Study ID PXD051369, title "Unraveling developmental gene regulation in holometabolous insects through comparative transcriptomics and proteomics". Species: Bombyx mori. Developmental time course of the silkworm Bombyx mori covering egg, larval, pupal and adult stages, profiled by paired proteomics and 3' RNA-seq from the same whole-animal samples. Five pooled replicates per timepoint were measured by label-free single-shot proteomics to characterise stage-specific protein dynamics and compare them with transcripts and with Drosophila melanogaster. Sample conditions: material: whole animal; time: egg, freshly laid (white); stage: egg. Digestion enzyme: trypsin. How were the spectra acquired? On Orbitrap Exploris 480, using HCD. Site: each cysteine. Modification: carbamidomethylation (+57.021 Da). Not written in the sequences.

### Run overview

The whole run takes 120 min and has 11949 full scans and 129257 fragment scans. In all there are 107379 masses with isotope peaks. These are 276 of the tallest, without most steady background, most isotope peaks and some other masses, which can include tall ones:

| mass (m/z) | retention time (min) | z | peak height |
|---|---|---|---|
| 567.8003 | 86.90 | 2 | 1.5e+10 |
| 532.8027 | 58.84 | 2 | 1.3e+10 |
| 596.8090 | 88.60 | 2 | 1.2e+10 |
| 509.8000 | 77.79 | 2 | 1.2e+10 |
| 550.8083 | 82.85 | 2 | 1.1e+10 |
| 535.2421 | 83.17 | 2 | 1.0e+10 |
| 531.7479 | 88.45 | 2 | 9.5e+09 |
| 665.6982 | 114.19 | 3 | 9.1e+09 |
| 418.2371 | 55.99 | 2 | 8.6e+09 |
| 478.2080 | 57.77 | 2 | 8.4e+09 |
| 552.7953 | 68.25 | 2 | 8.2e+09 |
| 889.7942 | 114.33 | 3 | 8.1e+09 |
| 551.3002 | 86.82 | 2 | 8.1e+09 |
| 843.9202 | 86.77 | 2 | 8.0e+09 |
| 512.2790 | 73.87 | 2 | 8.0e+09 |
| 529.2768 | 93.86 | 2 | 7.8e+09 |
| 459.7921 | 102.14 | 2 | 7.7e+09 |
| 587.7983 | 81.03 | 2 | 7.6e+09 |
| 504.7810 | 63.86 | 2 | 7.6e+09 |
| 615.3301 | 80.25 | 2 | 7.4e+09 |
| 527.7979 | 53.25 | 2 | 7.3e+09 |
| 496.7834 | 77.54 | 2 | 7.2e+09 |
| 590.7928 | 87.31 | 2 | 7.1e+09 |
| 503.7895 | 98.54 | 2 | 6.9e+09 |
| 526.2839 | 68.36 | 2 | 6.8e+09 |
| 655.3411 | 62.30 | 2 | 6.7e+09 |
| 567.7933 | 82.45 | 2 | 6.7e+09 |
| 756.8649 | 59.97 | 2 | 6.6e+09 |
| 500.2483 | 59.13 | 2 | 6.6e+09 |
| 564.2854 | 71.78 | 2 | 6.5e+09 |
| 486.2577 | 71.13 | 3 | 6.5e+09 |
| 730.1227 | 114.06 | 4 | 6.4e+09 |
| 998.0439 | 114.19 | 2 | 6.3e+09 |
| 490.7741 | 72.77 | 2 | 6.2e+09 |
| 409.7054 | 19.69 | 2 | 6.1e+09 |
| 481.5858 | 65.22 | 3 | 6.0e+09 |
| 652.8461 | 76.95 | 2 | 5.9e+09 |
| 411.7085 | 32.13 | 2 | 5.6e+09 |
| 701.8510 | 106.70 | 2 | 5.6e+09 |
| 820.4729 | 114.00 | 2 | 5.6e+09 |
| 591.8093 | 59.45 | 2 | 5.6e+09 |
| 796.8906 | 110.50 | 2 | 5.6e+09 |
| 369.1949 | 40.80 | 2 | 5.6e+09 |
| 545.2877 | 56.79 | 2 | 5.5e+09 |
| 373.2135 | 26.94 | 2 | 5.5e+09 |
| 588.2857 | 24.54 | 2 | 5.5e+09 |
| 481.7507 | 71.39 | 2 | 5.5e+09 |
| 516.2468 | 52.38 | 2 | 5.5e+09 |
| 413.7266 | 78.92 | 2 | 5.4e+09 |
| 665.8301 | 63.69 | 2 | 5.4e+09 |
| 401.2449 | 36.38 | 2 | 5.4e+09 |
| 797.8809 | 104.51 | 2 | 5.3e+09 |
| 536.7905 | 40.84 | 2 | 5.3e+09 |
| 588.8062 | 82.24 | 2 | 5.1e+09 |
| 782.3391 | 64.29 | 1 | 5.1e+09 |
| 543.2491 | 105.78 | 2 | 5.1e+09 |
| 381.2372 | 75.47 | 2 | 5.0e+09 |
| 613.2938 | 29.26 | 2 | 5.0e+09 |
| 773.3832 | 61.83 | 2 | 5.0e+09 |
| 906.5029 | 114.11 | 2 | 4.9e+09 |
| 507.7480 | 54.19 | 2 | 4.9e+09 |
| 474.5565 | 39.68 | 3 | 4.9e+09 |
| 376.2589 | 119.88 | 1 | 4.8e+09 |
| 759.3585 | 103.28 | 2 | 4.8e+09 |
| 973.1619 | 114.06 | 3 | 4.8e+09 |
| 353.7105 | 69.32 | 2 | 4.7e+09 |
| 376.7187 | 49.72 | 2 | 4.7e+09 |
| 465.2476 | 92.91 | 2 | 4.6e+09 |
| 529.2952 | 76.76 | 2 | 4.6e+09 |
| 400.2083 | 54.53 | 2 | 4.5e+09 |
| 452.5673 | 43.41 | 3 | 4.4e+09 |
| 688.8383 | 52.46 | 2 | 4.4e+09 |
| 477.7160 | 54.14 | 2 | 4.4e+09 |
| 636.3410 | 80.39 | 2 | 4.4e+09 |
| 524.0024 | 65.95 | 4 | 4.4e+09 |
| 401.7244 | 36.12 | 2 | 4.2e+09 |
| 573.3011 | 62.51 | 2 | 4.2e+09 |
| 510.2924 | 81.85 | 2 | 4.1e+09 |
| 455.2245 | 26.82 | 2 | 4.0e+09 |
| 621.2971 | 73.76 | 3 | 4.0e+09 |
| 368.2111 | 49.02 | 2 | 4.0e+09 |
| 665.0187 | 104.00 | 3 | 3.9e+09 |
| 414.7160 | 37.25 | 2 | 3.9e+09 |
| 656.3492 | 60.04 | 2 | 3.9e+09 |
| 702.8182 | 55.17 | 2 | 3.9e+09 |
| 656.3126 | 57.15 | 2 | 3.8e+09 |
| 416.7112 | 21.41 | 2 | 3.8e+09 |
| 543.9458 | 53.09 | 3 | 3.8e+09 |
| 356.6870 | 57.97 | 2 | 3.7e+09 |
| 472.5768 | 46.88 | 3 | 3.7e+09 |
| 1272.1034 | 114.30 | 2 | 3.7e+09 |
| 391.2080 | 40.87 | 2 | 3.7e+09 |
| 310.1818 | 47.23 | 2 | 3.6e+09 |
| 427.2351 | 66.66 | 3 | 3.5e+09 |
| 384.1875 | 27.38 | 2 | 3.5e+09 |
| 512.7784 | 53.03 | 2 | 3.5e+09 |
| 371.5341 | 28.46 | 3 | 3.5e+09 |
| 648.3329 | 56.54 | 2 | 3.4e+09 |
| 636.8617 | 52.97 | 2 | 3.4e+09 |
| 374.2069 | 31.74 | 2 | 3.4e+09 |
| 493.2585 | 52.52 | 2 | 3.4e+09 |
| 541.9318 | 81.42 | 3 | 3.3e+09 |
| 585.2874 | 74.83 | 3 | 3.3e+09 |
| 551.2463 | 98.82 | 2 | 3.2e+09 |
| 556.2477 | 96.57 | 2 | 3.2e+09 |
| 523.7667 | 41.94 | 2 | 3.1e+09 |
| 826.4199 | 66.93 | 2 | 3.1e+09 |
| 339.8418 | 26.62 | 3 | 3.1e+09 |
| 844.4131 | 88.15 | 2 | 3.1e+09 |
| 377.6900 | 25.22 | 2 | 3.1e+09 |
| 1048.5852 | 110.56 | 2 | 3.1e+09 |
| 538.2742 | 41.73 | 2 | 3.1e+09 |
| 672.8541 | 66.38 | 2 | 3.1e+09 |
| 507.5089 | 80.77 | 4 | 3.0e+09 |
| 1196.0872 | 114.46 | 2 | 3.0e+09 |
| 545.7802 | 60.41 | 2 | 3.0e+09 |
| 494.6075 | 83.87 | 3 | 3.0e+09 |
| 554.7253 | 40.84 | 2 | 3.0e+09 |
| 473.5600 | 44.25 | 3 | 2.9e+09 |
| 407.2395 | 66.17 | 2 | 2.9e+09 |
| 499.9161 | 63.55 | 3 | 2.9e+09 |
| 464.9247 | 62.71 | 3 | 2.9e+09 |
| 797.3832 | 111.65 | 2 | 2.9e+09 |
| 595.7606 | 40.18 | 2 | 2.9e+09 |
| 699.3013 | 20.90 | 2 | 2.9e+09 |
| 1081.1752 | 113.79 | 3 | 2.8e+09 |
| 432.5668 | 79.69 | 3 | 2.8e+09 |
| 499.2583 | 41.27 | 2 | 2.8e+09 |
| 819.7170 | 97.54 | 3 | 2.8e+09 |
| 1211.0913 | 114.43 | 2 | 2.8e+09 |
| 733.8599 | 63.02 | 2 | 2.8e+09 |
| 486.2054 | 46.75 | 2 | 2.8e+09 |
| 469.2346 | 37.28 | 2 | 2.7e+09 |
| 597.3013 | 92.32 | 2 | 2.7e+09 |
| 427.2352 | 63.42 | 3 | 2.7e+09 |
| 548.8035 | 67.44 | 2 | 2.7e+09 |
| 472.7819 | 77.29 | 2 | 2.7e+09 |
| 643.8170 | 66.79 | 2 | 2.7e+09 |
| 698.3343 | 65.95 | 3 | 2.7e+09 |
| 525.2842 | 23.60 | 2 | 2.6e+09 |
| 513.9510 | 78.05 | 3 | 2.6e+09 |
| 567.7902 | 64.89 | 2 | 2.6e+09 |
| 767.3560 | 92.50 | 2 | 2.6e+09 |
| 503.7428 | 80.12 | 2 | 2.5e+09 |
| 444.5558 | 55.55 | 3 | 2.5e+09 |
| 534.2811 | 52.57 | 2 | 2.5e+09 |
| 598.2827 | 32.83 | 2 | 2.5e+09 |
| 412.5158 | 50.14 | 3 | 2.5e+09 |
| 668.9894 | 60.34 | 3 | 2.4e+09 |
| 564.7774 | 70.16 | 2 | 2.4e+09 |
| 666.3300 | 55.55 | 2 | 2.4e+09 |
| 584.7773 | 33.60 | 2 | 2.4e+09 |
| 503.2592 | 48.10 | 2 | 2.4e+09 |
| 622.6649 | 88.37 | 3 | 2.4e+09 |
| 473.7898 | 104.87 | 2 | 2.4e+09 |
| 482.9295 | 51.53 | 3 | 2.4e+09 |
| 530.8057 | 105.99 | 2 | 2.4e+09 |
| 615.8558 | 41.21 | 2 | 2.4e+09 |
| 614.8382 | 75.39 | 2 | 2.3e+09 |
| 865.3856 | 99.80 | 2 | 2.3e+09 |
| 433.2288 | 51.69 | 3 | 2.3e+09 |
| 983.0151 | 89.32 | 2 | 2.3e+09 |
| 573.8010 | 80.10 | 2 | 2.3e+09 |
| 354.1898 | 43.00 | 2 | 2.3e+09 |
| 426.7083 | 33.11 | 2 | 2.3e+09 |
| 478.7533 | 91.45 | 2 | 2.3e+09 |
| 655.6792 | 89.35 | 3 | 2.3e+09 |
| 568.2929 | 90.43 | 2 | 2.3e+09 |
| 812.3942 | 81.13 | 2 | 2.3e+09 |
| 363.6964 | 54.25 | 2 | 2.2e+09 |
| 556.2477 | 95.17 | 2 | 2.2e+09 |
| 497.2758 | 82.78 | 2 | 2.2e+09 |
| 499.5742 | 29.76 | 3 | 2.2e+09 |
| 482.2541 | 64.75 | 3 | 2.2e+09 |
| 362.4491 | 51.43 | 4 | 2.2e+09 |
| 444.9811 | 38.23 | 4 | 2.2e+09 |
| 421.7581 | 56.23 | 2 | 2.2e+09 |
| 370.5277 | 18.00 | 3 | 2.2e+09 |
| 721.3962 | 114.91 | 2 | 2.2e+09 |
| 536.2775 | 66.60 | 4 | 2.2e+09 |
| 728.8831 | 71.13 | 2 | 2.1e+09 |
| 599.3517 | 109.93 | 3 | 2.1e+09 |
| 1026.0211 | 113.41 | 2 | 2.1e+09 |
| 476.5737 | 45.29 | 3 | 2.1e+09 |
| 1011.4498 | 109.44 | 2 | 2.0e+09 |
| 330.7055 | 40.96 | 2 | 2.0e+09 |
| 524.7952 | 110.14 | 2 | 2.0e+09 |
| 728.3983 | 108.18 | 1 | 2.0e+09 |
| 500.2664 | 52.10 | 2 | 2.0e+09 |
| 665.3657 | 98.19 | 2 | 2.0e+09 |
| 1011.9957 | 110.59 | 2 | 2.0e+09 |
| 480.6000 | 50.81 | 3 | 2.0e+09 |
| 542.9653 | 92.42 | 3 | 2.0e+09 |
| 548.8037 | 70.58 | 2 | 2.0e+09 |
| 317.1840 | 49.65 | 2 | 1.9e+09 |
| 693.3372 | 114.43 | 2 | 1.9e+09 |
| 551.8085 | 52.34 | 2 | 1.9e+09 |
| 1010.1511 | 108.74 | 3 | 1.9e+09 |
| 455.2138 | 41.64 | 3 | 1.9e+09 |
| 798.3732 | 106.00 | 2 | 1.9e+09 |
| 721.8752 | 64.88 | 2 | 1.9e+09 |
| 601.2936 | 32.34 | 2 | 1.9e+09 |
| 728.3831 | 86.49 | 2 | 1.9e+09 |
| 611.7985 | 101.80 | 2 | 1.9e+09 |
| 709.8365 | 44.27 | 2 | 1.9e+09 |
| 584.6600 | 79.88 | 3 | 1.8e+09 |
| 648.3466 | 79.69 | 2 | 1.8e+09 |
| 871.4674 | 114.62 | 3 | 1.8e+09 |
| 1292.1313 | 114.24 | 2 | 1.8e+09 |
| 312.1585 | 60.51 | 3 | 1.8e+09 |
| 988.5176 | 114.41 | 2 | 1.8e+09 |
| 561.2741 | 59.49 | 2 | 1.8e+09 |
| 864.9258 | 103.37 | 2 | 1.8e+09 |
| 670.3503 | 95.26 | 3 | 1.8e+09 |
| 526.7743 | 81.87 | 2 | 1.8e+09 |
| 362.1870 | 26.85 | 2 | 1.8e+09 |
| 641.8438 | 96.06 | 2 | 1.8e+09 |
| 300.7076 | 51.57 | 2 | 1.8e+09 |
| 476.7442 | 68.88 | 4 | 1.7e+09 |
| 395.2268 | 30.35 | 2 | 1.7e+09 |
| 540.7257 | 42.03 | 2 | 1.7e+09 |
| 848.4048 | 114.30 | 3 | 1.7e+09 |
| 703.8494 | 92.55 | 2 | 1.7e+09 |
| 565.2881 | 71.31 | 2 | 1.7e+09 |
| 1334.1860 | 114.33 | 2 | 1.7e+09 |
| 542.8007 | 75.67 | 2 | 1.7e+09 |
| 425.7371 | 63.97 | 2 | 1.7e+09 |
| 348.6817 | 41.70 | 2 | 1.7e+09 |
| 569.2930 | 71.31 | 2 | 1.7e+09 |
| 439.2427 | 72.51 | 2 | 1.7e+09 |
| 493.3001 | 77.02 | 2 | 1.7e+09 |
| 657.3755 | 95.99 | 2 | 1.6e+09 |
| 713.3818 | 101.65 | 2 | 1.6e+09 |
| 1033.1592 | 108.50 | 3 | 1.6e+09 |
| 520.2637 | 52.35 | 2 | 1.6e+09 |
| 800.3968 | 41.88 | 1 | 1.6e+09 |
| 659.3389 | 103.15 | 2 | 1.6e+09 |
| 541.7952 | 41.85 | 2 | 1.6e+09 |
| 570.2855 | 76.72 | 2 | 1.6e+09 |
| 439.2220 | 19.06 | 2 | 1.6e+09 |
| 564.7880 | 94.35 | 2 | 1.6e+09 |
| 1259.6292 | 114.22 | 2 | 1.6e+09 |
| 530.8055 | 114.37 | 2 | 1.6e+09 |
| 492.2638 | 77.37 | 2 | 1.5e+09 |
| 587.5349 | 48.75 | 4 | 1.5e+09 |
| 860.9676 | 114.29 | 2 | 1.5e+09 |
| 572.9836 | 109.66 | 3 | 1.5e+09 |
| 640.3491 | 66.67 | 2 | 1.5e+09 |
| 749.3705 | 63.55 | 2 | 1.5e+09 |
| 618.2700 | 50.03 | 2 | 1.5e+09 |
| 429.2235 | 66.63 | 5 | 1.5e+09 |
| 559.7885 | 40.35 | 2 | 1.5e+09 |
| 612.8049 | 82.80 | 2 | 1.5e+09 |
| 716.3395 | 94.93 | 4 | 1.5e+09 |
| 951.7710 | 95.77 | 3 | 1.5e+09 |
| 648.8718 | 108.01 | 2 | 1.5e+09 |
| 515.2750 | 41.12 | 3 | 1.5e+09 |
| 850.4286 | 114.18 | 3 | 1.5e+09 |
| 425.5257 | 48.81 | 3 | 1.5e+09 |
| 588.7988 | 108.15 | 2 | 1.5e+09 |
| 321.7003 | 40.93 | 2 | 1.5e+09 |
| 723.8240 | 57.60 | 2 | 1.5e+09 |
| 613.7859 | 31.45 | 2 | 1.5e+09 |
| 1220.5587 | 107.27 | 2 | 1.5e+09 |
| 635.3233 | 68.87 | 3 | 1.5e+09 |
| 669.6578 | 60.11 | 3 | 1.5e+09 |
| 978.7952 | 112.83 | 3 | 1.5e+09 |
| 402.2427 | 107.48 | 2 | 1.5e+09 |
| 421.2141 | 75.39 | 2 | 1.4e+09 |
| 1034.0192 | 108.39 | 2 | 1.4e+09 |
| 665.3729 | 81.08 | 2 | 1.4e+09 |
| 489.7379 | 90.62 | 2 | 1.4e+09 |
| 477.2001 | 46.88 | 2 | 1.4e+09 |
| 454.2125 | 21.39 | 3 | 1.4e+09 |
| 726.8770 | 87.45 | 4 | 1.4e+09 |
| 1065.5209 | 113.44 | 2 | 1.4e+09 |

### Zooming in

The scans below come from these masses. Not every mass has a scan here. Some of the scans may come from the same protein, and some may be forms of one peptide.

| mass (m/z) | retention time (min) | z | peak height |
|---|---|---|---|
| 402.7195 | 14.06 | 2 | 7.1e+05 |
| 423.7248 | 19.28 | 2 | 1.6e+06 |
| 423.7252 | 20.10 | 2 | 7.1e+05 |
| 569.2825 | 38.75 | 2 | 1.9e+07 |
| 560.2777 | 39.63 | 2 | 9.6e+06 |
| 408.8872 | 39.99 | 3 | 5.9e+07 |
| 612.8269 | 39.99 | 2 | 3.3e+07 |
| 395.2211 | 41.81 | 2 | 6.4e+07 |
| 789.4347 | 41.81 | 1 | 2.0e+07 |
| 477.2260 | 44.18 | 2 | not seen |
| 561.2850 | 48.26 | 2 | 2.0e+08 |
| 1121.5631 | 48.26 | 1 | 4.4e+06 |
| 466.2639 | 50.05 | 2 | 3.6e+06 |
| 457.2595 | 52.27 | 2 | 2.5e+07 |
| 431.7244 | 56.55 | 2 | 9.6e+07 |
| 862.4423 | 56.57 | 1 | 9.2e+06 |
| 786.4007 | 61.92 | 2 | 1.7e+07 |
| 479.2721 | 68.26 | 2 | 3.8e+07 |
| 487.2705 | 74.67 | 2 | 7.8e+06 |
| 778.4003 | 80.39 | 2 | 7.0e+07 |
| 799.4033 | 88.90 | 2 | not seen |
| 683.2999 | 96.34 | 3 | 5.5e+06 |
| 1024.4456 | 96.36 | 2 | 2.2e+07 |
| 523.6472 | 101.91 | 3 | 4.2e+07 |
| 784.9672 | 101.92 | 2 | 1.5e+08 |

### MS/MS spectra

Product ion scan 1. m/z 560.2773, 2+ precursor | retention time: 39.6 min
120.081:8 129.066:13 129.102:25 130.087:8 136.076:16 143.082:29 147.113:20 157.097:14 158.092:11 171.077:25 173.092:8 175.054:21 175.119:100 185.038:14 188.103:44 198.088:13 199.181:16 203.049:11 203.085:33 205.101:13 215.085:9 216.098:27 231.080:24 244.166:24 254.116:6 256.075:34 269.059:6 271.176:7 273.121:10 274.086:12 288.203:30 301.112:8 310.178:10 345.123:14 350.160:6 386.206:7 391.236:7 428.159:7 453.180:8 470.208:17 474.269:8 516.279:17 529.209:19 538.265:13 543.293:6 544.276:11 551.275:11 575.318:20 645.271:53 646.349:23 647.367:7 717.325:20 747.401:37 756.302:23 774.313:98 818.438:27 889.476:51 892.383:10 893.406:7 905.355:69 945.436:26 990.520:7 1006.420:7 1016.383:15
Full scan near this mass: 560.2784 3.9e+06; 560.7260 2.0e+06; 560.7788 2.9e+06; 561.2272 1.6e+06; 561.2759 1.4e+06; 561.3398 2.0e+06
Peaks accounted for: 175.119 is y1+, 474.269 is y4+, 575.318 is y5+, 646.349 is y6+, 747.401 is y7+, 818.438 is y8+, 889.476 is y9+, 231.080 is b2+, 717.325 is b8+, 945.436 is b10+, 158.092 is y1-NH3+, 273.121 is y2-NH3+, 386.206 is y3-NH3+, 203.085 is a2+, 551.275 is p-H2O++
Call: M(ox)T(-h2o)AATATALDR
How sure: 0.90

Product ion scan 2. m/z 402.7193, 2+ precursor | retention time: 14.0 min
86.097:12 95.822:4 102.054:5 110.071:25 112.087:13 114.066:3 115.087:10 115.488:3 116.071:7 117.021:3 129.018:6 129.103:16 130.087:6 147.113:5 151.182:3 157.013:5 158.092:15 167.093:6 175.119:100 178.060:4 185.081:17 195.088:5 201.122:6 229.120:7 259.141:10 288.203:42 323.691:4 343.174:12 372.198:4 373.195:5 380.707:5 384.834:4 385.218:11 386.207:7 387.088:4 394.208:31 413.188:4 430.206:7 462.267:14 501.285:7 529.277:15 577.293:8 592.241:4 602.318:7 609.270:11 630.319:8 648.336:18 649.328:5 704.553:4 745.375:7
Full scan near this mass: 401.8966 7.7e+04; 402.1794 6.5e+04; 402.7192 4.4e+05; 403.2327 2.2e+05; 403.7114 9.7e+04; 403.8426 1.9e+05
Peaks accounted for: 175.119 is y1+, 462.267 is y4+, 577.293 is y5+, 648.336 is y6+, 343.174 is b3+, 430.206 is b4+, 529.277 is b5+, 630.319 is b6+, 158.092 is y1-NH3+, 259.141 is y2-NH3+, 394.208 is p-NH3++, 201.122 is internal-VT, 112.087 is imm(R-NH3)
Call: RADSVTR
How sure: 0.99

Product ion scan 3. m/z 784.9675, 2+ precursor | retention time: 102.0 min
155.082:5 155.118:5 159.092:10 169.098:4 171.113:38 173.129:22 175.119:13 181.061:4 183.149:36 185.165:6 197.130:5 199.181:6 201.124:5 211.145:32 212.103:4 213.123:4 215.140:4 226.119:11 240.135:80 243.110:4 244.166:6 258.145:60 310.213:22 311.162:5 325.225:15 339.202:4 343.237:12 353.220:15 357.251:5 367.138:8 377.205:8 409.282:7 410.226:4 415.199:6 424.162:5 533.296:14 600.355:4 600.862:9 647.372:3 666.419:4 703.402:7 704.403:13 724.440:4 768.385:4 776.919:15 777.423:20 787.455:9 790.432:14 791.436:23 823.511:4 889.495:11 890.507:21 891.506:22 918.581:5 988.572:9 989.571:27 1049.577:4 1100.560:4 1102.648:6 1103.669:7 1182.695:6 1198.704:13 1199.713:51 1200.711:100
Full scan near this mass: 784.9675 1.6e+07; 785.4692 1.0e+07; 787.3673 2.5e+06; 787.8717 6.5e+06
Peaks accounted for: 377.205 is y3+, 533.296 is y5+, 703.402 is y7+, 790.432 is y8+, 889.495 is y9+, 988.572 is y10+, 1198.704 is y12+, 171.113 is b2+, 258.145 is b3+, 240.135 is b3-H2O+, 353.220 is b4-H2O+, 310.213 is internal-PIV, 409.282 is internal-PIVV
Call: VASIPIVVSGIGVTEK
How sure: 0.99

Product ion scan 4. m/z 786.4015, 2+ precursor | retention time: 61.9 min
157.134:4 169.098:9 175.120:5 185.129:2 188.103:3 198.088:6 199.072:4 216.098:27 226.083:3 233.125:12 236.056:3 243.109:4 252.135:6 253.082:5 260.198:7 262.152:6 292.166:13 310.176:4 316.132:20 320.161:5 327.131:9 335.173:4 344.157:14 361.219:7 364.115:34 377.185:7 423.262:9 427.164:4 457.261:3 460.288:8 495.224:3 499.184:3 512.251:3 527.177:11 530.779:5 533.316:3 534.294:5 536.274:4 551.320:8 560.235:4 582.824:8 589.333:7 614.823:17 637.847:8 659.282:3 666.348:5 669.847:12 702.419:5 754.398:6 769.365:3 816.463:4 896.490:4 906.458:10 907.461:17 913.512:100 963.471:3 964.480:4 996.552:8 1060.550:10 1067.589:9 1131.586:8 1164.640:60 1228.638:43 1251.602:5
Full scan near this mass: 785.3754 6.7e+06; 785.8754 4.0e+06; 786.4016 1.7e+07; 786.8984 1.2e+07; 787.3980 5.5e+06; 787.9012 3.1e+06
Peaks accounted for: 175.120 is y1+, 262.152 is y2+, 361.219 is y3+, 460.288 is y4+, 589.333 is y5+, 702.419 is y6+, 816.463 is y7+, 913.512 is y8+, 457.261 is y8++, 1060.550 is y9+, 530.779 is y9++, 1131.586 is y10+, 1228.638 is y11+, 614.823 is y11++, 216.098 is b2+, 344.157 is b3+, 512.251 is b5+, 659.282 is b6+, 896.490 is y8-NH3+, 996.552 is y9-CH4SO+, 1067.589 is y10-CH4SO+, 1164.640 is y11-CH4SO+, 582.824 is y11-CH4SO++, 669.847 is y12-H2O++, 198.088 is b2-H2O+, 199.072 is b2-NH3+, 327.131 is b3-NH3+, 495.224 is b5-NH3+, 188.103 is a2+, 754.398 is p-CH4SO++, 169.098 is internal-PA, 243.109 is internal-NQ, 316.132 is internal-PAM(ox)
Call: TNQPAM(ox)PNLEVVSR
How sure: 0.90

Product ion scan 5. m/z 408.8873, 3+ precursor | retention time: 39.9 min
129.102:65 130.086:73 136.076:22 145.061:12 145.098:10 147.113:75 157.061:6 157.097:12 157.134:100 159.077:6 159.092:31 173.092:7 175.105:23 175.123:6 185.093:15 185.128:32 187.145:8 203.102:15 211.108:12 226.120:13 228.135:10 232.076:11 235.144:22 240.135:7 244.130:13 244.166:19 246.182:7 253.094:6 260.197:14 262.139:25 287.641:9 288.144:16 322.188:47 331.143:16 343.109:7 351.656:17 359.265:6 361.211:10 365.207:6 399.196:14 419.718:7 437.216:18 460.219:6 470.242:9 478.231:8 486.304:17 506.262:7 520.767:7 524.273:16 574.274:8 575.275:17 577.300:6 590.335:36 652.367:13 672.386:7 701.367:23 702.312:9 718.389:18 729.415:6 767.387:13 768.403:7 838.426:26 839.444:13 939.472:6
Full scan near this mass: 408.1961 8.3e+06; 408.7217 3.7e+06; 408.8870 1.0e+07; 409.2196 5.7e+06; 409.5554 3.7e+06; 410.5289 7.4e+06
Peaks accounted for: 147.113 is y1+, 262.139 is y2+, 361.211 is y3+, 524.273 is y4+, 652.367 is y5+, 767.387 is y6+, 838.426 is y7+, 419.718 is y7++, 939.472 is y8+, 470.242 is y8++, 520.767 is y9++, 577.300 is y10++, 185.128 is b2+, 129.102 is y1-H2O+, 130.086 is y1-NH3+, 244.130 is y2-H2O+, 506.262 is y4-H2O+, 157.134 is a2+, 145.098 is internal-TA-CO, 173.092 is internal-TA, 185.093 is internal-TT-H2O, 203.102 is internal-TT, 478.231 is internal-ADKY, 136.076 is imm(Y)
Call: ALTTADKYVDK
How sure: 0.99

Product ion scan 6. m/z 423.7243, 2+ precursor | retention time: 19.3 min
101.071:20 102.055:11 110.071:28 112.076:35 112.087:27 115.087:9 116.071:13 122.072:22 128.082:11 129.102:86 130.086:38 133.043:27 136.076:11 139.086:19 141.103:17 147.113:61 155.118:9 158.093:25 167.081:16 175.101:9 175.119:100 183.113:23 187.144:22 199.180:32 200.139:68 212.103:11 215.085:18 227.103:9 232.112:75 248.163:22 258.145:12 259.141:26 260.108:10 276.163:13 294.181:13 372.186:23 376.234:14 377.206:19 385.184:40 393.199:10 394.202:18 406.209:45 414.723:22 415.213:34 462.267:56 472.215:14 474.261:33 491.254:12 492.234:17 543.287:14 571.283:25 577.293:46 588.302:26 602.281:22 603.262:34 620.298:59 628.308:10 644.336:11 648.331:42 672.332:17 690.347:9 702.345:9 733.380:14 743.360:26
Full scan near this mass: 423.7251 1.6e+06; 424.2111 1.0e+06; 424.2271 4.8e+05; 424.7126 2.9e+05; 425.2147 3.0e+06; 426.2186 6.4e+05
Compared with scan 2, this peptide measures about 42.01 Da heavier. Recurring here: that scan's y1+, y4+, y5+ and y6+. Shifted by that mass: that scan's b3+ to 385.184, b4+ to 472.215, b5+ to 571.283, b6+ to 672.332.
Peaks accounted for: 175.119 is y1+, 462.267 is y4+, 577.293 is y5+, 648.331 is y6+, 385.184 is b3+, 472.215 is b4+, 571.283 is b5+, 672.332 is b6+, 158.093 is y1-NH3+, 259.141 is y2-NH3+, 543.287 is a5+, 644.336 is a6+, 414.723 is p-H2O++, 415.213 is p-NH3++, 112.087 is imm(R-NH3)
Call: (ac)-RADSVTR
How sure: 0.85

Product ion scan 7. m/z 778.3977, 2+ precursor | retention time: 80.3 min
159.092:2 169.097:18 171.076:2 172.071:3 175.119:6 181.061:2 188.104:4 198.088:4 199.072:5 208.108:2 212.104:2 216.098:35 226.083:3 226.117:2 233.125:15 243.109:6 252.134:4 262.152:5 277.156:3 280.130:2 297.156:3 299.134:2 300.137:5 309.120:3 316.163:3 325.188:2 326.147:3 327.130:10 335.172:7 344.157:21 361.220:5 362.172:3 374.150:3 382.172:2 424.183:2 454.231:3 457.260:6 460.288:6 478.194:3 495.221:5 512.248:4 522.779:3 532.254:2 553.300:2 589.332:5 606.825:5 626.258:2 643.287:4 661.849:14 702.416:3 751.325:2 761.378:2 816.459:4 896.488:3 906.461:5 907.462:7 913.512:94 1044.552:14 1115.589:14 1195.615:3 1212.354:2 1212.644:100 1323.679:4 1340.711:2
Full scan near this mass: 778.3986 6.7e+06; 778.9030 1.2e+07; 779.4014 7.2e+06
Against scan 4, the neutral mass is about 16.01 Da lighter. Shared peaks include scan 4's y2+, y3+, y4+, y5+, y6+, y7+, y8+ and y8++. Moved by the same mass, divided by the ion's charge: scan 4's b6+ to 643.287, y9+ to 1044.552, y9++ to 522.779, y10+ to 1115.589, y11+ to 1212.644.
Peaks accounted for: 175.119 is y1+, 262.152 is y2+, 361.220 is y3+, 460.288 is y4+, 589.332 is y5+, 702.416 is y6+, 816.459 is y7+, 913.512 is y8+, 457.260 is y8++, 1044.552 is y9+, 522.779 is y9++, 1115.589 is y10+, 1212.644 is y11+, 606.825 is y11++, 1340.711 is y12+, 216.098 is b2+, 344.157 is b3+, 512.248 is b5+, 643.287 is b6+, 896.488 is y8-NH3+, 1195.615 is y11-NH3+, 1323.679 is y12-NH3+, 661.849 is y12-H2O++, 198.088 is b2-H2O+, 199.072 is b2-NH3+, 326.147 is b3-H2O+, 327.130 is b3-NH3+, 424.183 is b4-NH3+, 495.221 is b5-NH3+, 626.258 is b6-NH3+, 188.104 is a2+, 316.163 is a3+, 169.097 is internal-PA, 212.104 is internal-PN, 243.109 is internal-NQ, 297.156 is internal-QPA, 300.137 is internal-PAM, 325.188 is internal-PNL, 454.231 is internal-PNLE, 553.300 is internal-PNLEV
Call: TNQPAMPNLEVVSR
How sure: 0.99

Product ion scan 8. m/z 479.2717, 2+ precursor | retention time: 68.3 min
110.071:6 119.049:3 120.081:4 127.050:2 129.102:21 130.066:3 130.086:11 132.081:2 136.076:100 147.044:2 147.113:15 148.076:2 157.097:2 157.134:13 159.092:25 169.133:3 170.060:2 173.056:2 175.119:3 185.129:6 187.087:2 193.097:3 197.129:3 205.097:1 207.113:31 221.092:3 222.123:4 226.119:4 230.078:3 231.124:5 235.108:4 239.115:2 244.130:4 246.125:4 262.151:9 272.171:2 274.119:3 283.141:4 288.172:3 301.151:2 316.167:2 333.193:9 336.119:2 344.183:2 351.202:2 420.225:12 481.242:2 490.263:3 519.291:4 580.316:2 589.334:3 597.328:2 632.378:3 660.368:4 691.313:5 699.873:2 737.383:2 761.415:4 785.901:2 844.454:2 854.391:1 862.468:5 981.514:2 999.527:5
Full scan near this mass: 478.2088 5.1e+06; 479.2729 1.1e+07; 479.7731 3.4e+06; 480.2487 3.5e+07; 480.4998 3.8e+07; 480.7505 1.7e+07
Peaks accounted for: 175.119 is y1+, 262.151 is y2+, 490.263 is y4+, 589.334 is y5+, 660.368 is y6+, 761.415 is y7+, 197.129 is b2+, 351.202 is b4-H2O+, 169.133 is a2+
Call: (+26)-LGTAVLDSR
How sure: 0.35

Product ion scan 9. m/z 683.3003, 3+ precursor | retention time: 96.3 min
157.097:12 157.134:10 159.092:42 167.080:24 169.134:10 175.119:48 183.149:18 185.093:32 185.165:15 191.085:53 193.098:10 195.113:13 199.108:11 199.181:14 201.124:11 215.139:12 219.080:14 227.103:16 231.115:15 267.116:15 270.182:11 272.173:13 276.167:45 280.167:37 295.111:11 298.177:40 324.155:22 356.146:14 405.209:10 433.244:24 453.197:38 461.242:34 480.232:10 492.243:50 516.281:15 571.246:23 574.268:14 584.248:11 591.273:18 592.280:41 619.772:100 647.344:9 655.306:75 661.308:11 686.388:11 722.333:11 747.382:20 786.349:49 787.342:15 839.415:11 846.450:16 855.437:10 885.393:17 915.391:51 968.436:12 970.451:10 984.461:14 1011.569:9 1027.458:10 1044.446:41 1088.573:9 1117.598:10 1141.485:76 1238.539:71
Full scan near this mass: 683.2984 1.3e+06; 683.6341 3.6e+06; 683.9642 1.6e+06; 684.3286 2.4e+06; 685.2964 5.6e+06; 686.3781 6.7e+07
Peaks accounted for: 175.119 is y1+, 276.167 is y2+, 405.209 is y3+, 492.243 is y4+, 655.306 is y5+, 786.349 is y6+, 915.391 is y7+, 1141.485 is y9+, 571.246 is y9++, 1238.539 is y10+, 619.772 is y10++, 219.080 is b2+, 661.308 is b6-H2O+, 191.085 is a2+, 157.097 is internal-PS-CO, 167.080 is internal-PS-H2O, 185.093 is internal-PS, 195.113 is internal-PP, 199.108 is internal-PE-CO, 201.124 is internal-SI, 227.103 is internal-PE, 267.116 is internal-YM-CO, 280.167 is internal-PSI-H2O, 295.111 is internal-YM, 298.177 is internal-PSI, 324.155 is internal-PPE, 356.146 is internal-PEE, 453.197 is internal-PPEE, 461.242 is internal-PSIY, 592.280 is internal-PSIYM
Call: SMPSIYMPPEEMYSETR
How sure: 0.99

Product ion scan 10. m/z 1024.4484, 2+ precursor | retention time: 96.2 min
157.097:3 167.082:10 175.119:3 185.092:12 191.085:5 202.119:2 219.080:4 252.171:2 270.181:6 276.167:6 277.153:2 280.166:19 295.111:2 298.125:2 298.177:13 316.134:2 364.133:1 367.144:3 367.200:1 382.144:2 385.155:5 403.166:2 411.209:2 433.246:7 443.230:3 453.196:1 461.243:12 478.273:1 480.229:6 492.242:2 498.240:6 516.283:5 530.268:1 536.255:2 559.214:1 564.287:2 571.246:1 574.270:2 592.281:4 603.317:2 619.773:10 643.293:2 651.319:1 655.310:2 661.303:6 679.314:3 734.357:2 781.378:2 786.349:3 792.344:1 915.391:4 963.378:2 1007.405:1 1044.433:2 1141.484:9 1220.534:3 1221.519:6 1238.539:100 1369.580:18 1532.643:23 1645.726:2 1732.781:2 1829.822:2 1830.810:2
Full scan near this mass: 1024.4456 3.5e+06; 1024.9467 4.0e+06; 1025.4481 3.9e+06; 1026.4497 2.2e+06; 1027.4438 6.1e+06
Same neutral mass as scan 9, in a different charge state and at about the same time. The peaks in common include that scan's y4+, y5+, y6+, y7+, y9+, y9++, y10+ and y10++.
Peaks accounted for: 175.119 is y1+, 276.167 is y2+, 492.242 is y4+, 655.310 is y5+, 786.349 is y6+, 915.391 is y7+, 1044.433 is y8+, 1141.484 is y9+, 571.246 is y9++, 1238.539 is y10+, 619.773 is y10++, 1369.580 is y11+, 1532.643 is y12+, 1645.726 is y13+, 1829.822 is y15+, 219.080 is b2+, 316.134 is b3+, 403.166 is b4+, 679.314 is b6+, 1220.534 is y10-H2O+, 1221.519 is y10-NH3+, 298.125 is b3-H2O+, 385.155 is b4-H2O+, 498.240 is b5-H2O+, 661.303 is b6-H2O+, 792.344 is b7-H2O+, 191.085 is a2+, 651.319 is a6+, 157.097 is internal-PS-CO, 167.082 is internal-PS-H2O, 185.092 is internal-PS, 277.153 is internal-IY, 280.166 is internal-PSI-H2O, 295.111 is internal-YM, 298.177 is internal-PSI, 364.133 is internal-MYS-H2O, 382.144 is internal-MYS, 453.196 is internal-PPEE, 461.243 is internal-PSIY, 592.281 is internal-PSIYM, 1830.810 is y15+ iso1
Call: SMPSIYMPPEEMYSETR
How sure: 0.99

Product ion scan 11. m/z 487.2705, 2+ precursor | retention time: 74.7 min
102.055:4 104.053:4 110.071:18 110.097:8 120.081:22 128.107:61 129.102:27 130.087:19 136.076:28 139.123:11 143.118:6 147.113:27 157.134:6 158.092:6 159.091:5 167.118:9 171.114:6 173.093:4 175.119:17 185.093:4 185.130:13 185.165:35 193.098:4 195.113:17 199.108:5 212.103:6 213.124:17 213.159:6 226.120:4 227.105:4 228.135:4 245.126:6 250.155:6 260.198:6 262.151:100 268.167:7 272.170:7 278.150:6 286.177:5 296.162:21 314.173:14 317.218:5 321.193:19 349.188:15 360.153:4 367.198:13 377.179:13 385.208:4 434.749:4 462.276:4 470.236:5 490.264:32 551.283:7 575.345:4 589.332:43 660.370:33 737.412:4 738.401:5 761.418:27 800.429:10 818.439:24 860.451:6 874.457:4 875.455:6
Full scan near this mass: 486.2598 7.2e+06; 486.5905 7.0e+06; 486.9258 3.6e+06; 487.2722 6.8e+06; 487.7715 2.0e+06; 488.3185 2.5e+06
Peaks accounted for: 175.119 is y1+, 262.151 is y2+, 377.179 is y3+, 490.264 is y4+, 589.332 is y5+, 660.370 is y6+, 761.418 is y7+, 818.439 is y8+, 213.124 is b2+, 314.173 is b3+, 385.208 is b4+, 158.092 is y1-NH3+, 245.126 is y2-NH3+, 360.153 is y3-NH3+, 800.429 is y8-H2O+, 195.113 is b2-H2O+, 296.162 is b3-H2O+, 367.198 is b4-H2O+, 128.107 is a1+, 185.130 is a2+, 286.177 is a3+, 143.118 is internal-AV-CO, 171.114 is internal-AV, 173.093 is internal-TA, 185.165 is internal-VL-CO, 213.159 is internal-VL
Call: (ac)-LGTAVLDSR
How sure: 0.90

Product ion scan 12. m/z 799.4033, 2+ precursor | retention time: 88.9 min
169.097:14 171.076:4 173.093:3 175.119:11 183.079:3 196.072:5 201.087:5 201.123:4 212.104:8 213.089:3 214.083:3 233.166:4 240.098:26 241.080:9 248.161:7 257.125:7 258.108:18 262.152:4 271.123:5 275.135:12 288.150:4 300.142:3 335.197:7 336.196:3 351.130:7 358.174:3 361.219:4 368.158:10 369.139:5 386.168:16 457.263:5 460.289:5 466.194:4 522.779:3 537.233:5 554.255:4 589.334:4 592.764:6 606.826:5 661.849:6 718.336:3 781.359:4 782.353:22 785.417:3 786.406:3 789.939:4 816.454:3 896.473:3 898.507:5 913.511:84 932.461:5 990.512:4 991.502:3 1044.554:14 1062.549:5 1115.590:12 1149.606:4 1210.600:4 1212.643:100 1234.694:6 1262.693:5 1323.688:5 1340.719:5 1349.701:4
Relative to scan 7, this peptide measures about 42.01 Da heavier. Shared peaks include that scan's y7+, y8+, y8++, y9+, y9++, y10+, y11+ and y11++. Moved by the same mass: that scan's b2+ to 258.108, b3+ to 386.168, b5+ to 554.255.
Peaks accounted for: 175.119 is y1+, 262.152 is y2+, 361.219 is y3+, 460.289 is y4+, 589.334 is y5+, 816.454 is y7+, 913.511 is y8+, 457.263 is y8++, 1044.554 is y9+, 522.779 is y9++, 1115.590 is y10+, 1212.643 is y11+, 606.826 is y11++, 258.108 is b2+, 386.168 is b3+, 554.255 is b5+, 782.353 is b7+, 1323.688 is y12-NH3+, 661.849 is y12-H2O++, 240.098 is b2-H2O+, 241.080 is b2-NH3+, 368.158 is b3-H2O+, 369.139 is b3-NH3+, 466.194 is b4-NH3+, 537.233 is b5-NH3+, 358.174 is a3+, 169.097 is internal-PA, 212.104 is internal-PN
Call: (ac)-TNQPAMPNLEVVSR
How sure: 0.70

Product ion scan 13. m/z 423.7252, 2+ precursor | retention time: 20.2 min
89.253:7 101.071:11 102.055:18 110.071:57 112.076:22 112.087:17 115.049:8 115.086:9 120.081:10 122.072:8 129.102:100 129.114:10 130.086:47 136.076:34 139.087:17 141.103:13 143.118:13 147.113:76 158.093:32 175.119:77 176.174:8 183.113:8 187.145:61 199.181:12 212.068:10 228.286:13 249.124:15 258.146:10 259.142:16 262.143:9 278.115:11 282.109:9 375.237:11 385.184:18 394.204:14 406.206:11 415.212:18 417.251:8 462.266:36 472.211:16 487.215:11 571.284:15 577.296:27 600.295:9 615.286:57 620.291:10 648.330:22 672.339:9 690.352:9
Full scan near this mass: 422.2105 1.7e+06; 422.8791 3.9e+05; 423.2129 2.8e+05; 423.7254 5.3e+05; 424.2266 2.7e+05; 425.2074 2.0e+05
The same precursor as scan 6. Shared peaks include that scan's b3+, b4+, b5+, b6+, y1+, y4+, y5+ and y6+.
Peaks accounted for: 175.119 is y1+, 375.237 is y3+, 462.266 is y4+, 577.296 is y5+, 648.330 is y6+, 385.184 is b3+, 472.211 is b4+, 571.284 is b5+, 672.339 is b6+, 158.093 is y1-NH3+, 259.142 is y2-NH3+, 415.212 is p-NH3++, 112.087 is imm(R-NH3), 129.114 is imm(R)
Call: (ac)-RADSVTR
How sure: 0.85

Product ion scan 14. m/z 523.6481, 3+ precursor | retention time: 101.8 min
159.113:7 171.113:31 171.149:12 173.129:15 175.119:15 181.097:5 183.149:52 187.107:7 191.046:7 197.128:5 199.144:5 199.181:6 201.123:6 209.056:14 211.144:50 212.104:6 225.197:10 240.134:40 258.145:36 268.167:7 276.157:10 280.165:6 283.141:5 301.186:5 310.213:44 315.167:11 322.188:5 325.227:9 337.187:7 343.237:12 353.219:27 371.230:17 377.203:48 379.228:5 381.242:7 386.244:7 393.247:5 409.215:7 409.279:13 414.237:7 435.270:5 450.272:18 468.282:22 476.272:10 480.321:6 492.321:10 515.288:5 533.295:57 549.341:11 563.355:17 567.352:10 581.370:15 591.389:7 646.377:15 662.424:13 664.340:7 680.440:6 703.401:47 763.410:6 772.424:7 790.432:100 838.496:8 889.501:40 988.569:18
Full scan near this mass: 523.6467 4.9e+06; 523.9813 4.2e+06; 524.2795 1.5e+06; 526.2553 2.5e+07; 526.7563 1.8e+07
Same neutral mass as scan 3, in a different charge state and at about the same time. Recurring here: that scan's b2+, b3+, y3+, y5+, y7+, y8+, y9+ and y10+.
Peaks accounted for: 276.157 is y2+, 377.203 is y3+, 476.272 is y4+, 533.295 is y5+, 646.377 is y6+, 703.401 is y7+, 790.432 is y8+, 889.501 is y9+, 988.569 is y10+, 171.113 is b2+, 258.145 is b3+, 371.230 is b4+, 468.282 is b5+, 581.370 is b6+, 680.440 is b7+, 515.288 is y5-H2O+, 772.424 is y8-H2O+, 240.134 is b3-H2O+, 353.219 is b4-H2O+, 450.272 is b5-H2O+, 563.355 is b6-H2O+, 662.424 is b7-H2O+, 343.237 is a4+, 159.113 is internal-VS-CO, 171.149 is internal-VV-CO, 173.129 is internal-SI-CO, 183.149 is internal-IP-CO, 187.107 is internal-VS, 199.144 is internal-VV, 201.123 is internal-SI, 211.144 is internal-IP, 310.213 is internal-PIV, 315.167 is internal-SGIG, 409.279 is internal-PIVV
Call: VASIPIVVSGIGVTEK
How sure: 0.99

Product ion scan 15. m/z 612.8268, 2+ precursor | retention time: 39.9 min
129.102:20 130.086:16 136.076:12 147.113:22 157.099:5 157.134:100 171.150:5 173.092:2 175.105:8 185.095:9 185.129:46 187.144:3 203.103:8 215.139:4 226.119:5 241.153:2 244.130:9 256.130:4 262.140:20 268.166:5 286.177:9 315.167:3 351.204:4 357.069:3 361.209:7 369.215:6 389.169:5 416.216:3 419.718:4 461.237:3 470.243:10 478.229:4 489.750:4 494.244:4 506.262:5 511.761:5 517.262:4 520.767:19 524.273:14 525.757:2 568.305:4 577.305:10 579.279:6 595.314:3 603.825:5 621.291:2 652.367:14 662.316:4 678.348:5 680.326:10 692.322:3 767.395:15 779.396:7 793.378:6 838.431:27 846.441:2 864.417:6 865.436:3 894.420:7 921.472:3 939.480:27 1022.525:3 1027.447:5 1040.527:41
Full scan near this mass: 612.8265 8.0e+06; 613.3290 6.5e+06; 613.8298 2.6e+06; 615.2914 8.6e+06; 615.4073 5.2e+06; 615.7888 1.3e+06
The same neutral mass as scan 5, in a different charge state and at about the same time. Shared peaks include scan 5's y5+, y6+, y7+, y7++, y8+, y8++, y9++ and y10++.
Peaks accounted for: 147.113 is y1+, 262.140 is y2+, 361.209 is y3+, 524.273 is y4+, 652.367 is y5+, 767.395 is y6+, 838.431 is y7+, 419.718 is y7++, 939.480 is y8+, 470.243 is y8++, 1040.527 is y9+, 520.767 is y9++, 577.305 is y10++, 185.129 is b2+, 286.177 is b3+, 129.102 is y1-H2O+, 130.086 is y1-NH3+, 244.130 is y2-H2O+, 506.262 is y4-H2O+, 921.472 is y8-H2O+, 461.237 is y8-H2O++, 1022.525 is y9-H2O+, 511.761 is y9-H2O++, 568.305 is y10-H2O++, 268.166 is b3-H2O+, 369.215 is b4-H2O+, 846.441 is b8-H2O+, 157.134 is a2+, 603.825 is p-H2O++, 173.092 is internal-TA, 187.144 is internal-LT-CO, 203.103 is internal-TT, 215.139 is internal-LT, 315.167 is internal-ADK, 389.169 is internal-TTAD, 416.216 is internal-TADK, 478.229 is internal-ADKY, 136.076 is imm(Y)
Call: ALTTADKYVDK
How sure: 0.99

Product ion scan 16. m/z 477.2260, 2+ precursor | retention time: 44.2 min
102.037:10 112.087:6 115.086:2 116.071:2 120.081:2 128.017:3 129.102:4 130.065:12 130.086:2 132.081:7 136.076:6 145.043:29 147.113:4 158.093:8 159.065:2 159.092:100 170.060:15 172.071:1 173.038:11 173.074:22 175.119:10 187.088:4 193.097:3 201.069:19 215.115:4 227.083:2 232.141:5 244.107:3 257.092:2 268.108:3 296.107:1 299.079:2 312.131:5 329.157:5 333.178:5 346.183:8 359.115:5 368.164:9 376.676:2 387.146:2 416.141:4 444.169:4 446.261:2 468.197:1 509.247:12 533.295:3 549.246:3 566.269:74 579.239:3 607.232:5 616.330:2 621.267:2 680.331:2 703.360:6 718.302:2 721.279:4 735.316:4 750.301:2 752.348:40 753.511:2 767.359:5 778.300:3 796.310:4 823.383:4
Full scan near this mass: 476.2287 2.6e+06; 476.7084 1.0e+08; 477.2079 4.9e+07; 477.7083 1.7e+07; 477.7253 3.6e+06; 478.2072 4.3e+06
Peaks accounted for: 147.113 is y1+, 333.178 is y3+, 446.261 is y4+, 533.295 is y5+, 680.331 is y6+, 767.359 is y7+, 621.267 is b5+, 129.102 is y1-H2O+, 130.086 is y1-NH3+, 616.330 is y6-CH4SO+, 703.360 is y7-CH4SO+, 159.092 is imm(W)
Call: WSM(ox)SLGEK
How sure: 0.99

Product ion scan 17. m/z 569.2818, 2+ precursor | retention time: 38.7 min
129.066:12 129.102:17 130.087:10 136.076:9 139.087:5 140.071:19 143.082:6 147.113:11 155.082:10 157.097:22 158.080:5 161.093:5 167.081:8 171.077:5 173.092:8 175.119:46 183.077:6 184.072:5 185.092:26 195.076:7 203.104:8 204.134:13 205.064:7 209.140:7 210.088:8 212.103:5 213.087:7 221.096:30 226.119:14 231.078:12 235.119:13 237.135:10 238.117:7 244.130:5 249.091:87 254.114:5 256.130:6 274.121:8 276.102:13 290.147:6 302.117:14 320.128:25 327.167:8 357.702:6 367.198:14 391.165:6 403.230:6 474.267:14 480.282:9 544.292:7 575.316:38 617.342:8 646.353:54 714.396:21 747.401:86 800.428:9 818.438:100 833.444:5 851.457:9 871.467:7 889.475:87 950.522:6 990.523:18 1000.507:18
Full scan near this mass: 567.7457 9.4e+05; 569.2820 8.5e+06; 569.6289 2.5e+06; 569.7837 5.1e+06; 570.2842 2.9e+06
Compared with scan 1, this peptide measures about 18.01 Da heavier. Recurring here: that scan's y1+, y4+, y5+, y6+, y7+, y8+ and y9+. Moved by the same mass: scan 1's b2+ to 249.091.
Peaks accounted for: 175.119 is y1+, 290.147 is y2+, 403.230 is y3+, 474.267 is y4+, 575.316 is y5+, 646.353 is y6+, 747.401 is y7+, 818.438 is y8+, 889.475 is y9+, 990.523 is y10+, 249.091 is b2+, 320.128 is b3+, 391.165 is b4+, 800.428 is y8-H2O+, 871.467 is y9-H2O+, 185.092 is b2-CH4SO+, 231.078 is b2-H2O+, 256.130 is b3-CH4SO+, 302.117 is b3-H2O+, 327.167 is b4-CH4SO+, 221.096 is a2+, 143.082 is internal-AA, 155.082 is internal-TA-H2O, 173.092 is internal-TA, 226.119 is internal-TAA-H2O, 244.130 is internal-TAA
Call: M(ox)TAATATALDR
How sure: 0.99

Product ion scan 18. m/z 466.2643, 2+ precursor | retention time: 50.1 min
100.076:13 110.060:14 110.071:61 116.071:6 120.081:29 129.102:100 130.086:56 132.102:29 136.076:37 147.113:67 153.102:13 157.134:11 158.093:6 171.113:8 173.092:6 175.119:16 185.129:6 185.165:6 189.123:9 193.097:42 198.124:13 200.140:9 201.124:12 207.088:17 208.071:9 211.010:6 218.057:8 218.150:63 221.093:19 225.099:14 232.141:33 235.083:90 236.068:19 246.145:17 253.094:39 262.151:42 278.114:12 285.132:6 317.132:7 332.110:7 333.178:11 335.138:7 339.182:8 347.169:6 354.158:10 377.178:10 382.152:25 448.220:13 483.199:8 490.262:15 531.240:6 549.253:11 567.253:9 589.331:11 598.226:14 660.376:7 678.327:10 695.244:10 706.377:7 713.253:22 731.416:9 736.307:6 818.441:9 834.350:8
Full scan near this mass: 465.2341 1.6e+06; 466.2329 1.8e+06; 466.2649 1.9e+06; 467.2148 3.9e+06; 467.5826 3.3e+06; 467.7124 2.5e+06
Relative to scan 11, the neutral mass is about 42.01 Da lighter. Shared peaks include scan 11's y1+, y2+, y3+, y4+, y5+ and y8+. Moved by the same mass: scan 11's b2+ to 171.113.
Peaks accounted for: 175.119 is y1+, 262.151 is y2+, 377.178 is y3+, 490.262 is y4+, 589.331 is y5+, 818.441 is y8+, 171.113 is b2+, 158.093 is y1-NH3+, 153.102 is b2-H2O+
Call: LGTAVLDSR
How sure: 0.90

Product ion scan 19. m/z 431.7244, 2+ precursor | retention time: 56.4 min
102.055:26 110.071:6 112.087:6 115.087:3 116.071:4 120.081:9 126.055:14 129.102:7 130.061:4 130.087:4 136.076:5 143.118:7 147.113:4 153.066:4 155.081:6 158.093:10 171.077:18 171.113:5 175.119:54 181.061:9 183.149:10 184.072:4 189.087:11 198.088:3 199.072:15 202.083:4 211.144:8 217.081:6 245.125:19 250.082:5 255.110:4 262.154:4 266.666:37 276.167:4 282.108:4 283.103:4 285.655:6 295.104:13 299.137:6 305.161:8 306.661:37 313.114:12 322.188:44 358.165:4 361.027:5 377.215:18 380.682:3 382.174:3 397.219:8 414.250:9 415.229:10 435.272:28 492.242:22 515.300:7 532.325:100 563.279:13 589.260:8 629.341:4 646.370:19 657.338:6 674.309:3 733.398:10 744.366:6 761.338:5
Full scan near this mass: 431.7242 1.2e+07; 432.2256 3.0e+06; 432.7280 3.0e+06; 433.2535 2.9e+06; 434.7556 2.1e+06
Peaks accounted for: 175.119 is y1+, 322.188 is y2+, 435.272 is y3+, 532.325 is y4+, 266.666 is y4++, 646.370 is y5+, 733.398 is y6+, 217.081 is b2+, 158.093 is y1-NH3+, 305.161 is y2-NH3+, 515.300 is y4-NH3+, 629.341 is y5-NH3+, 199.072 is b2-H2O+, 313.114 is b3-H2O+, 102.055 is a1+, 189.087 is a2+, 183.149 is internal-PL-CO, 184.072 is internal-SN-H2O, 202.083 is internal-SN, 211.144 is internal-PL, 299.137 is internal-SNP, 112.087 is imm(R-NH3), 120.081 is imm(F)
Call: ESNPLFR
How sure: 0.99

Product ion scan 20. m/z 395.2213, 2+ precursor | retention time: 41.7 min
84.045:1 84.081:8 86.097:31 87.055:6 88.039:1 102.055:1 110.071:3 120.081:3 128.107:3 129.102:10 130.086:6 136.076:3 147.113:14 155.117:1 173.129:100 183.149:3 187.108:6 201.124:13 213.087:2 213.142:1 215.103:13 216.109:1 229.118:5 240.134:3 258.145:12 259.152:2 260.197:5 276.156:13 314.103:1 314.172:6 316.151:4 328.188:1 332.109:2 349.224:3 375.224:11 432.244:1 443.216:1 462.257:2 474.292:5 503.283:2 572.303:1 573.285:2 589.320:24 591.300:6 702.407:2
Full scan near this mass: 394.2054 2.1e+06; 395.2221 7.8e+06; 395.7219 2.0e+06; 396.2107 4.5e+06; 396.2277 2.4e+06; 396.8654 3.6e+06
Peaks accounted for: 147.113 is y1+, 276.156 is y2+, 375.224 is y3+, 474.292 is y4+, 589.320 is y5+, 702.407 is y6+, 201.124 is b2+, 316.151 is b3+, 129.102 is y1-H2O+, 130.086 is y1-NH3+, 258.145 is y2-H2O+, 173.129 is a2+, 187.108 is internal-DV-CO, 215.103 is internal-DV, 229.118 is internal-LD, 314.172 is internal-DVV, 328.188 is internal-LDV, 443.216 is internal-DVVE, 84.045 is imm(E-H2O), 84.081 is imm(K-NH3), 86.097 is imm(L/I), 88.039 is imm(D), 102.055 is imm(E)
Call: SLDVVEK
How sure: 0.99

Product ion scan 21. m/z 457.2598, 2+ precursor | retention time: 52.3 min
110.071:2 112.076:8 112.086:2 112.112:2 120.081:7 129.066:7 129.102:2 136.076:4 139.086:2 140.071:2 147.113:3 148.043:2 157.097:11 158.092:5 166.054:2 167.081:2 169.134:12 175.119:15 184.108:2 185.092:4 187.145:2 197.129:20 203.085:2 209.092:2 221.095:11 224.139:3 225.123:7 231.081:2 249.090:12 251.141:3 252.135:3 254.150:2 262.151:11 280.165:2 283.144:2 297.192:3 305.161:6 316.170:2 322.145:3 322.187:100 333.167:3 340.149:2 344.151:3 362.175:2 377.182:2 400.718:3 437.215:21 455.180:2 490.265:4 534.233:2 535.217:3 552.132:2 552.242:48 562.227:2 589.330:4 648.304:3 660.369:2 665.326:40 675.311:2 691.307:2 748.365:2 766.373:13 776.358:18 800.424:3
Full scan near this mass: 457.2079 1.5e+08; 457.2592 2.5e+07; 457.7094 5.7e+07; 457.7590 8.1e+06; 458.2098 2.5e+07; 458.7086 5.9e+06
Peaks accounted for: 175.119 is y1+, 262.151 is y2+, 377.182 is y3+, 490.265 is y4+, 589.330 is y5+, 660.369 is y6+, 800.424 is y8+, 400.718 is y8++, 254.150 is b3+, 158.092 is y1-NH3+, 112.086 is imm(R-NH3)
Call: LGT(-h2o)AVLDSR
How sure: 0.35

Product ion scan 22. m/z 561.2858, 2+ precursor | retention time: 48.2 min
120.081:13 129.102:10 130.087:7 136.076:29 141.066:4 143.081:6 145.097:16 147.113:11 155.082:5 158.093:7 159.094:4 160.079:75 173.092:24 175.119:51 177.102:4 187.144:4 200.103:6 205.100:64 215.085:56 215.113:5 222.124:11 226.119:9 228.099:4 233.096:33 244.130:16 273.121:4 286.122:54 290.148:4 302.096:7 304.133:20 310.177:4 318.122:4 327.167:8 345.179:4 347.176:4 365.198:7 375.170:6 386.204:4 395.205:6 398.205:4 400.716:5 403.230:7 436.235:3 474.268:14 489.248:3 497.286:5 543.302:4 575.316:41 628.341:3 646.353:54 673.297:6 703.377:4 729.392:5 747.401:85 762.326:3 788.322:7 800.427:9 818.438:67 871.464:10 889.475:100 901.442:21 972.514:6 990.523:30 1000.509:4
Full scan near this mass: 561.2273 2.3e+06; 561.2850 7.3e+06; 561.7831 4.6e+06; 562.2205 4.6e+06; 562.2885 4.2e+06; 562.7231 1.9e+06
Compared with scan 17, this peptide measures about 15.99 Da lighter. Shared peaks include scan 17's y3+, y4+, y5+, y6+, y7+, y8+, y9+ and y10+. Shifted by that mass: scan 17's b2+ to 233.096, b3+ to 304.133, b4+ to 375.170.
Peaks accounted for: 175.119 is y1+, 290.148 is y2+, 403.230 is y3+, 474.268 is y4+, 575.316 is y5+, 646.353 is y6+, 747.401 is y7+, 818.438 is y8+, 889.475 is y9+, 990.523 is y10+, 233.096 is b2+, 304.133 is b3+, 375.170 is b4+, 158.093 is y1-NH3+, 273.121 is y2-NH3+, 386.204 is y3-NH3+, 628.341 is y6-H2O+, 729.392 is y7-H2O+, 365.198 is y7-H2O++, 800.427 is y8-H2O+, 400.716 is y8-H2O++, 871.464 is y9-H2O+, 436.235 is y9-H2O++, 972.514 is y10-H2O+, 215.085 is b2-H2O+, 286.122 is b3-H2O+, 205.100 is a2+, 347.176 is a4+, 143.081 is internal-AA, 145.097 is internal-TA-CO, 155.082 is internal-TA-H2O, 173.092 is internal-TA, 226.119 is internal-TAA-H2O, 244.130 is internal-TAA, 345.179 is internal-TAAT
Call: MTAATATALDR
How sure: 0.99

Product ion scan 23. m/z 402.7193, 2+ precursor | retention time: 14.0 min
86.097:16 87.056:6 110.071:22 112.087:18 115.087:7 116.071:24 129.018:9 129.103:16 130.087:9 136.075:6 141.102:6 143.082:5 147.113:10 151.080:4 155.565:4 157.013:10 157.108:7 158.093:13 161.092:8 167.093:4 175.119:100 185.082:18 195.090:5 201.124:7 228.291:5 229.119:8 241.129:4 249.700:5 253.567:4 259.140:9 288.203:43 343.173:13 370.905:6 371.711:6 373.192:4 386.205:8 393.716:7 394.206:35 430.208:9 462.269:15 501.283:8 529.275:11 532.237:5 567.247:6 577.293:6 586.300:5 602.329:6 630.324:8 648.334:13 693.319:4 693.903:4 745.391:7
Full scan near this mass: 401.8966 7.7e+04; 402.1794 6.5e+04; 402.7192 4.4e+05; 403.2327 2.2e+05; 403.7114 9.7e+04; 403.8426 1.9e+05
The same precursor as scan 2 and at about the same time. Shared peaks include scan 2's b3+, b4+, b5+, b6+, y1+, y4+, y5+ and y6+.
Peaks accounted for: 175.119 is y1+, 462.269 is y4+, 577.293 is y5+, 648.334 is y6+, 343.173 is b3+, 430.208 is b4+, 529.275 is b5+, 630.324 is b6+, 157.108 is y1-H2O+, 158.093 is y1-NH3+, 259.140 is y2-NH3+, 501.283 is a5+, 602.329 is a6+, 393.716 is p-H2O++, 394.206 is p-NH3++, 201.124 is internal-VT, 112.087 is imm(R-NH3)
Call: RADSVTR
How sure: 0.99

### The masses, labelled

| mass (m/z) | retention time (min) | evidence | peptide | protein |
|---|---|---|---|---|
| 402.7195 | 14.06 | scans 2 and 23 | RADSVTR | Perilipin (Q2F665) |
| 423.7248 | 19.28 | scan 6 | (ac)-RADSVTR | Perilipin (Q2F665) |
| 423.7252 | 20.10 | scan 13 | (ac)-RADSVTR | Perilipin (Q2F665) |
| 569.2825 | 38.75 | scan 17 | M(ox)TAATATALDR | Perilipin (Q2F665) |
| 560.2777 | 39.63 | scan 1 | M(ox)T(-h2o)AATATALDR | Perilipin (Q2F665) |
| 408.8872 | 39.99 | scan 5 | ALTTADKYVDK | Perilipin (Q2F665) |
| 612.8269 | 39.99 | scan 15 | ALTTADKYVDK | Perilipin (Q2F665) |
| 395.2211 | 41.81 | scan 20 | SLDVVEK | Perilipin (Q2F665) |
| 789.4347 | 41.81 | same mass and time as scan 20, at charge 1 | SLDVVEK | Perilipin (Q2F665) |
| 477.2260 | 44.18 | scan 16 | WSM(ox)SLGEK | Perilipin (Q2F665) |
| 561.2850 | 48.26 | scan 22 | MTAATATALDR | Perilipin (Q2F665) |
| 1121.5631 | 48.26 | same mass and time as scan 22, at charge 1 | MTAATATALDR | Perilipin (Q2F665) |
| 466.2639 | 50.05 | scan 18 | LGTAVLDSR | Perilipin (Q2F665) |
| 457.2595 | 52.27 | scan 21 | LGT(-h2o)AVLDSR (only a guess) | Perilipin (Q2F665), if the peptide is right |
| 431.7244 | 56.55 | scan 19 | ESNPLFR | Perilipin (Q2F665) |
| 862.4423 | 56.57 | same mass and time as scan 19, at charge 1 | ESNPLFR | Perilipin (Q2F665) |
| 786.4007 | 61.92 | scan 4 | TNQPAM(ox)PNLEVVSR | Perilipin (Q2F665) |
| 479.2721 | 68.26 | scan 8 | (+26)-LGTAVLDSR (only a guess) | Perilipin (Q2F665), if the peptide is right |
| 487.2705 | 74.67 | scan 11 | (ac)-LGTAVLDSR | Perilipin (Q2F665) |
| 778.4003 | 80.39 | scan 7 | TNQPAMPNLEVVSR | Perilipin (Q2F665) |
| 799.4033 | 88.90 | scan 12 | (ac)-TNQPAMPNLEVVSR (uncertain) | Perilipin (Q2F665), if the peptide is right |
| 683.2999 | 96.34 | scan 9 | SMPSIYMPPEEMYSETR | Perilipin (Q2F665) |
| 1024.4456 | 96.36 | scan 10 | SMPSIYMPPEEMYSETR | Perilipin (Q2F665) |
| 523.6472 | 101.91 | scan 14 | VASIPIVVSGIGVTEK | Perilipin (Q2F665) |
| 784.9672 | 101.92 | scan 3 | VASIPIVVSGIGVTEK | Perilipin (Q2F665) |

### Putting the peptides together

- Scans 1, 2, 3, 4, 5, 6, 7, 9, 10, 11, 13, 14, 15, 16, 17, 18, 19, 20, 22 and 23: 10 peptides of Perilipin (692833, Q2F665). These scans cover residues 4-33, 40-54, 84-107 and 113-150 of its 373 residues. Scans 8, 12 and 21 may belong here too.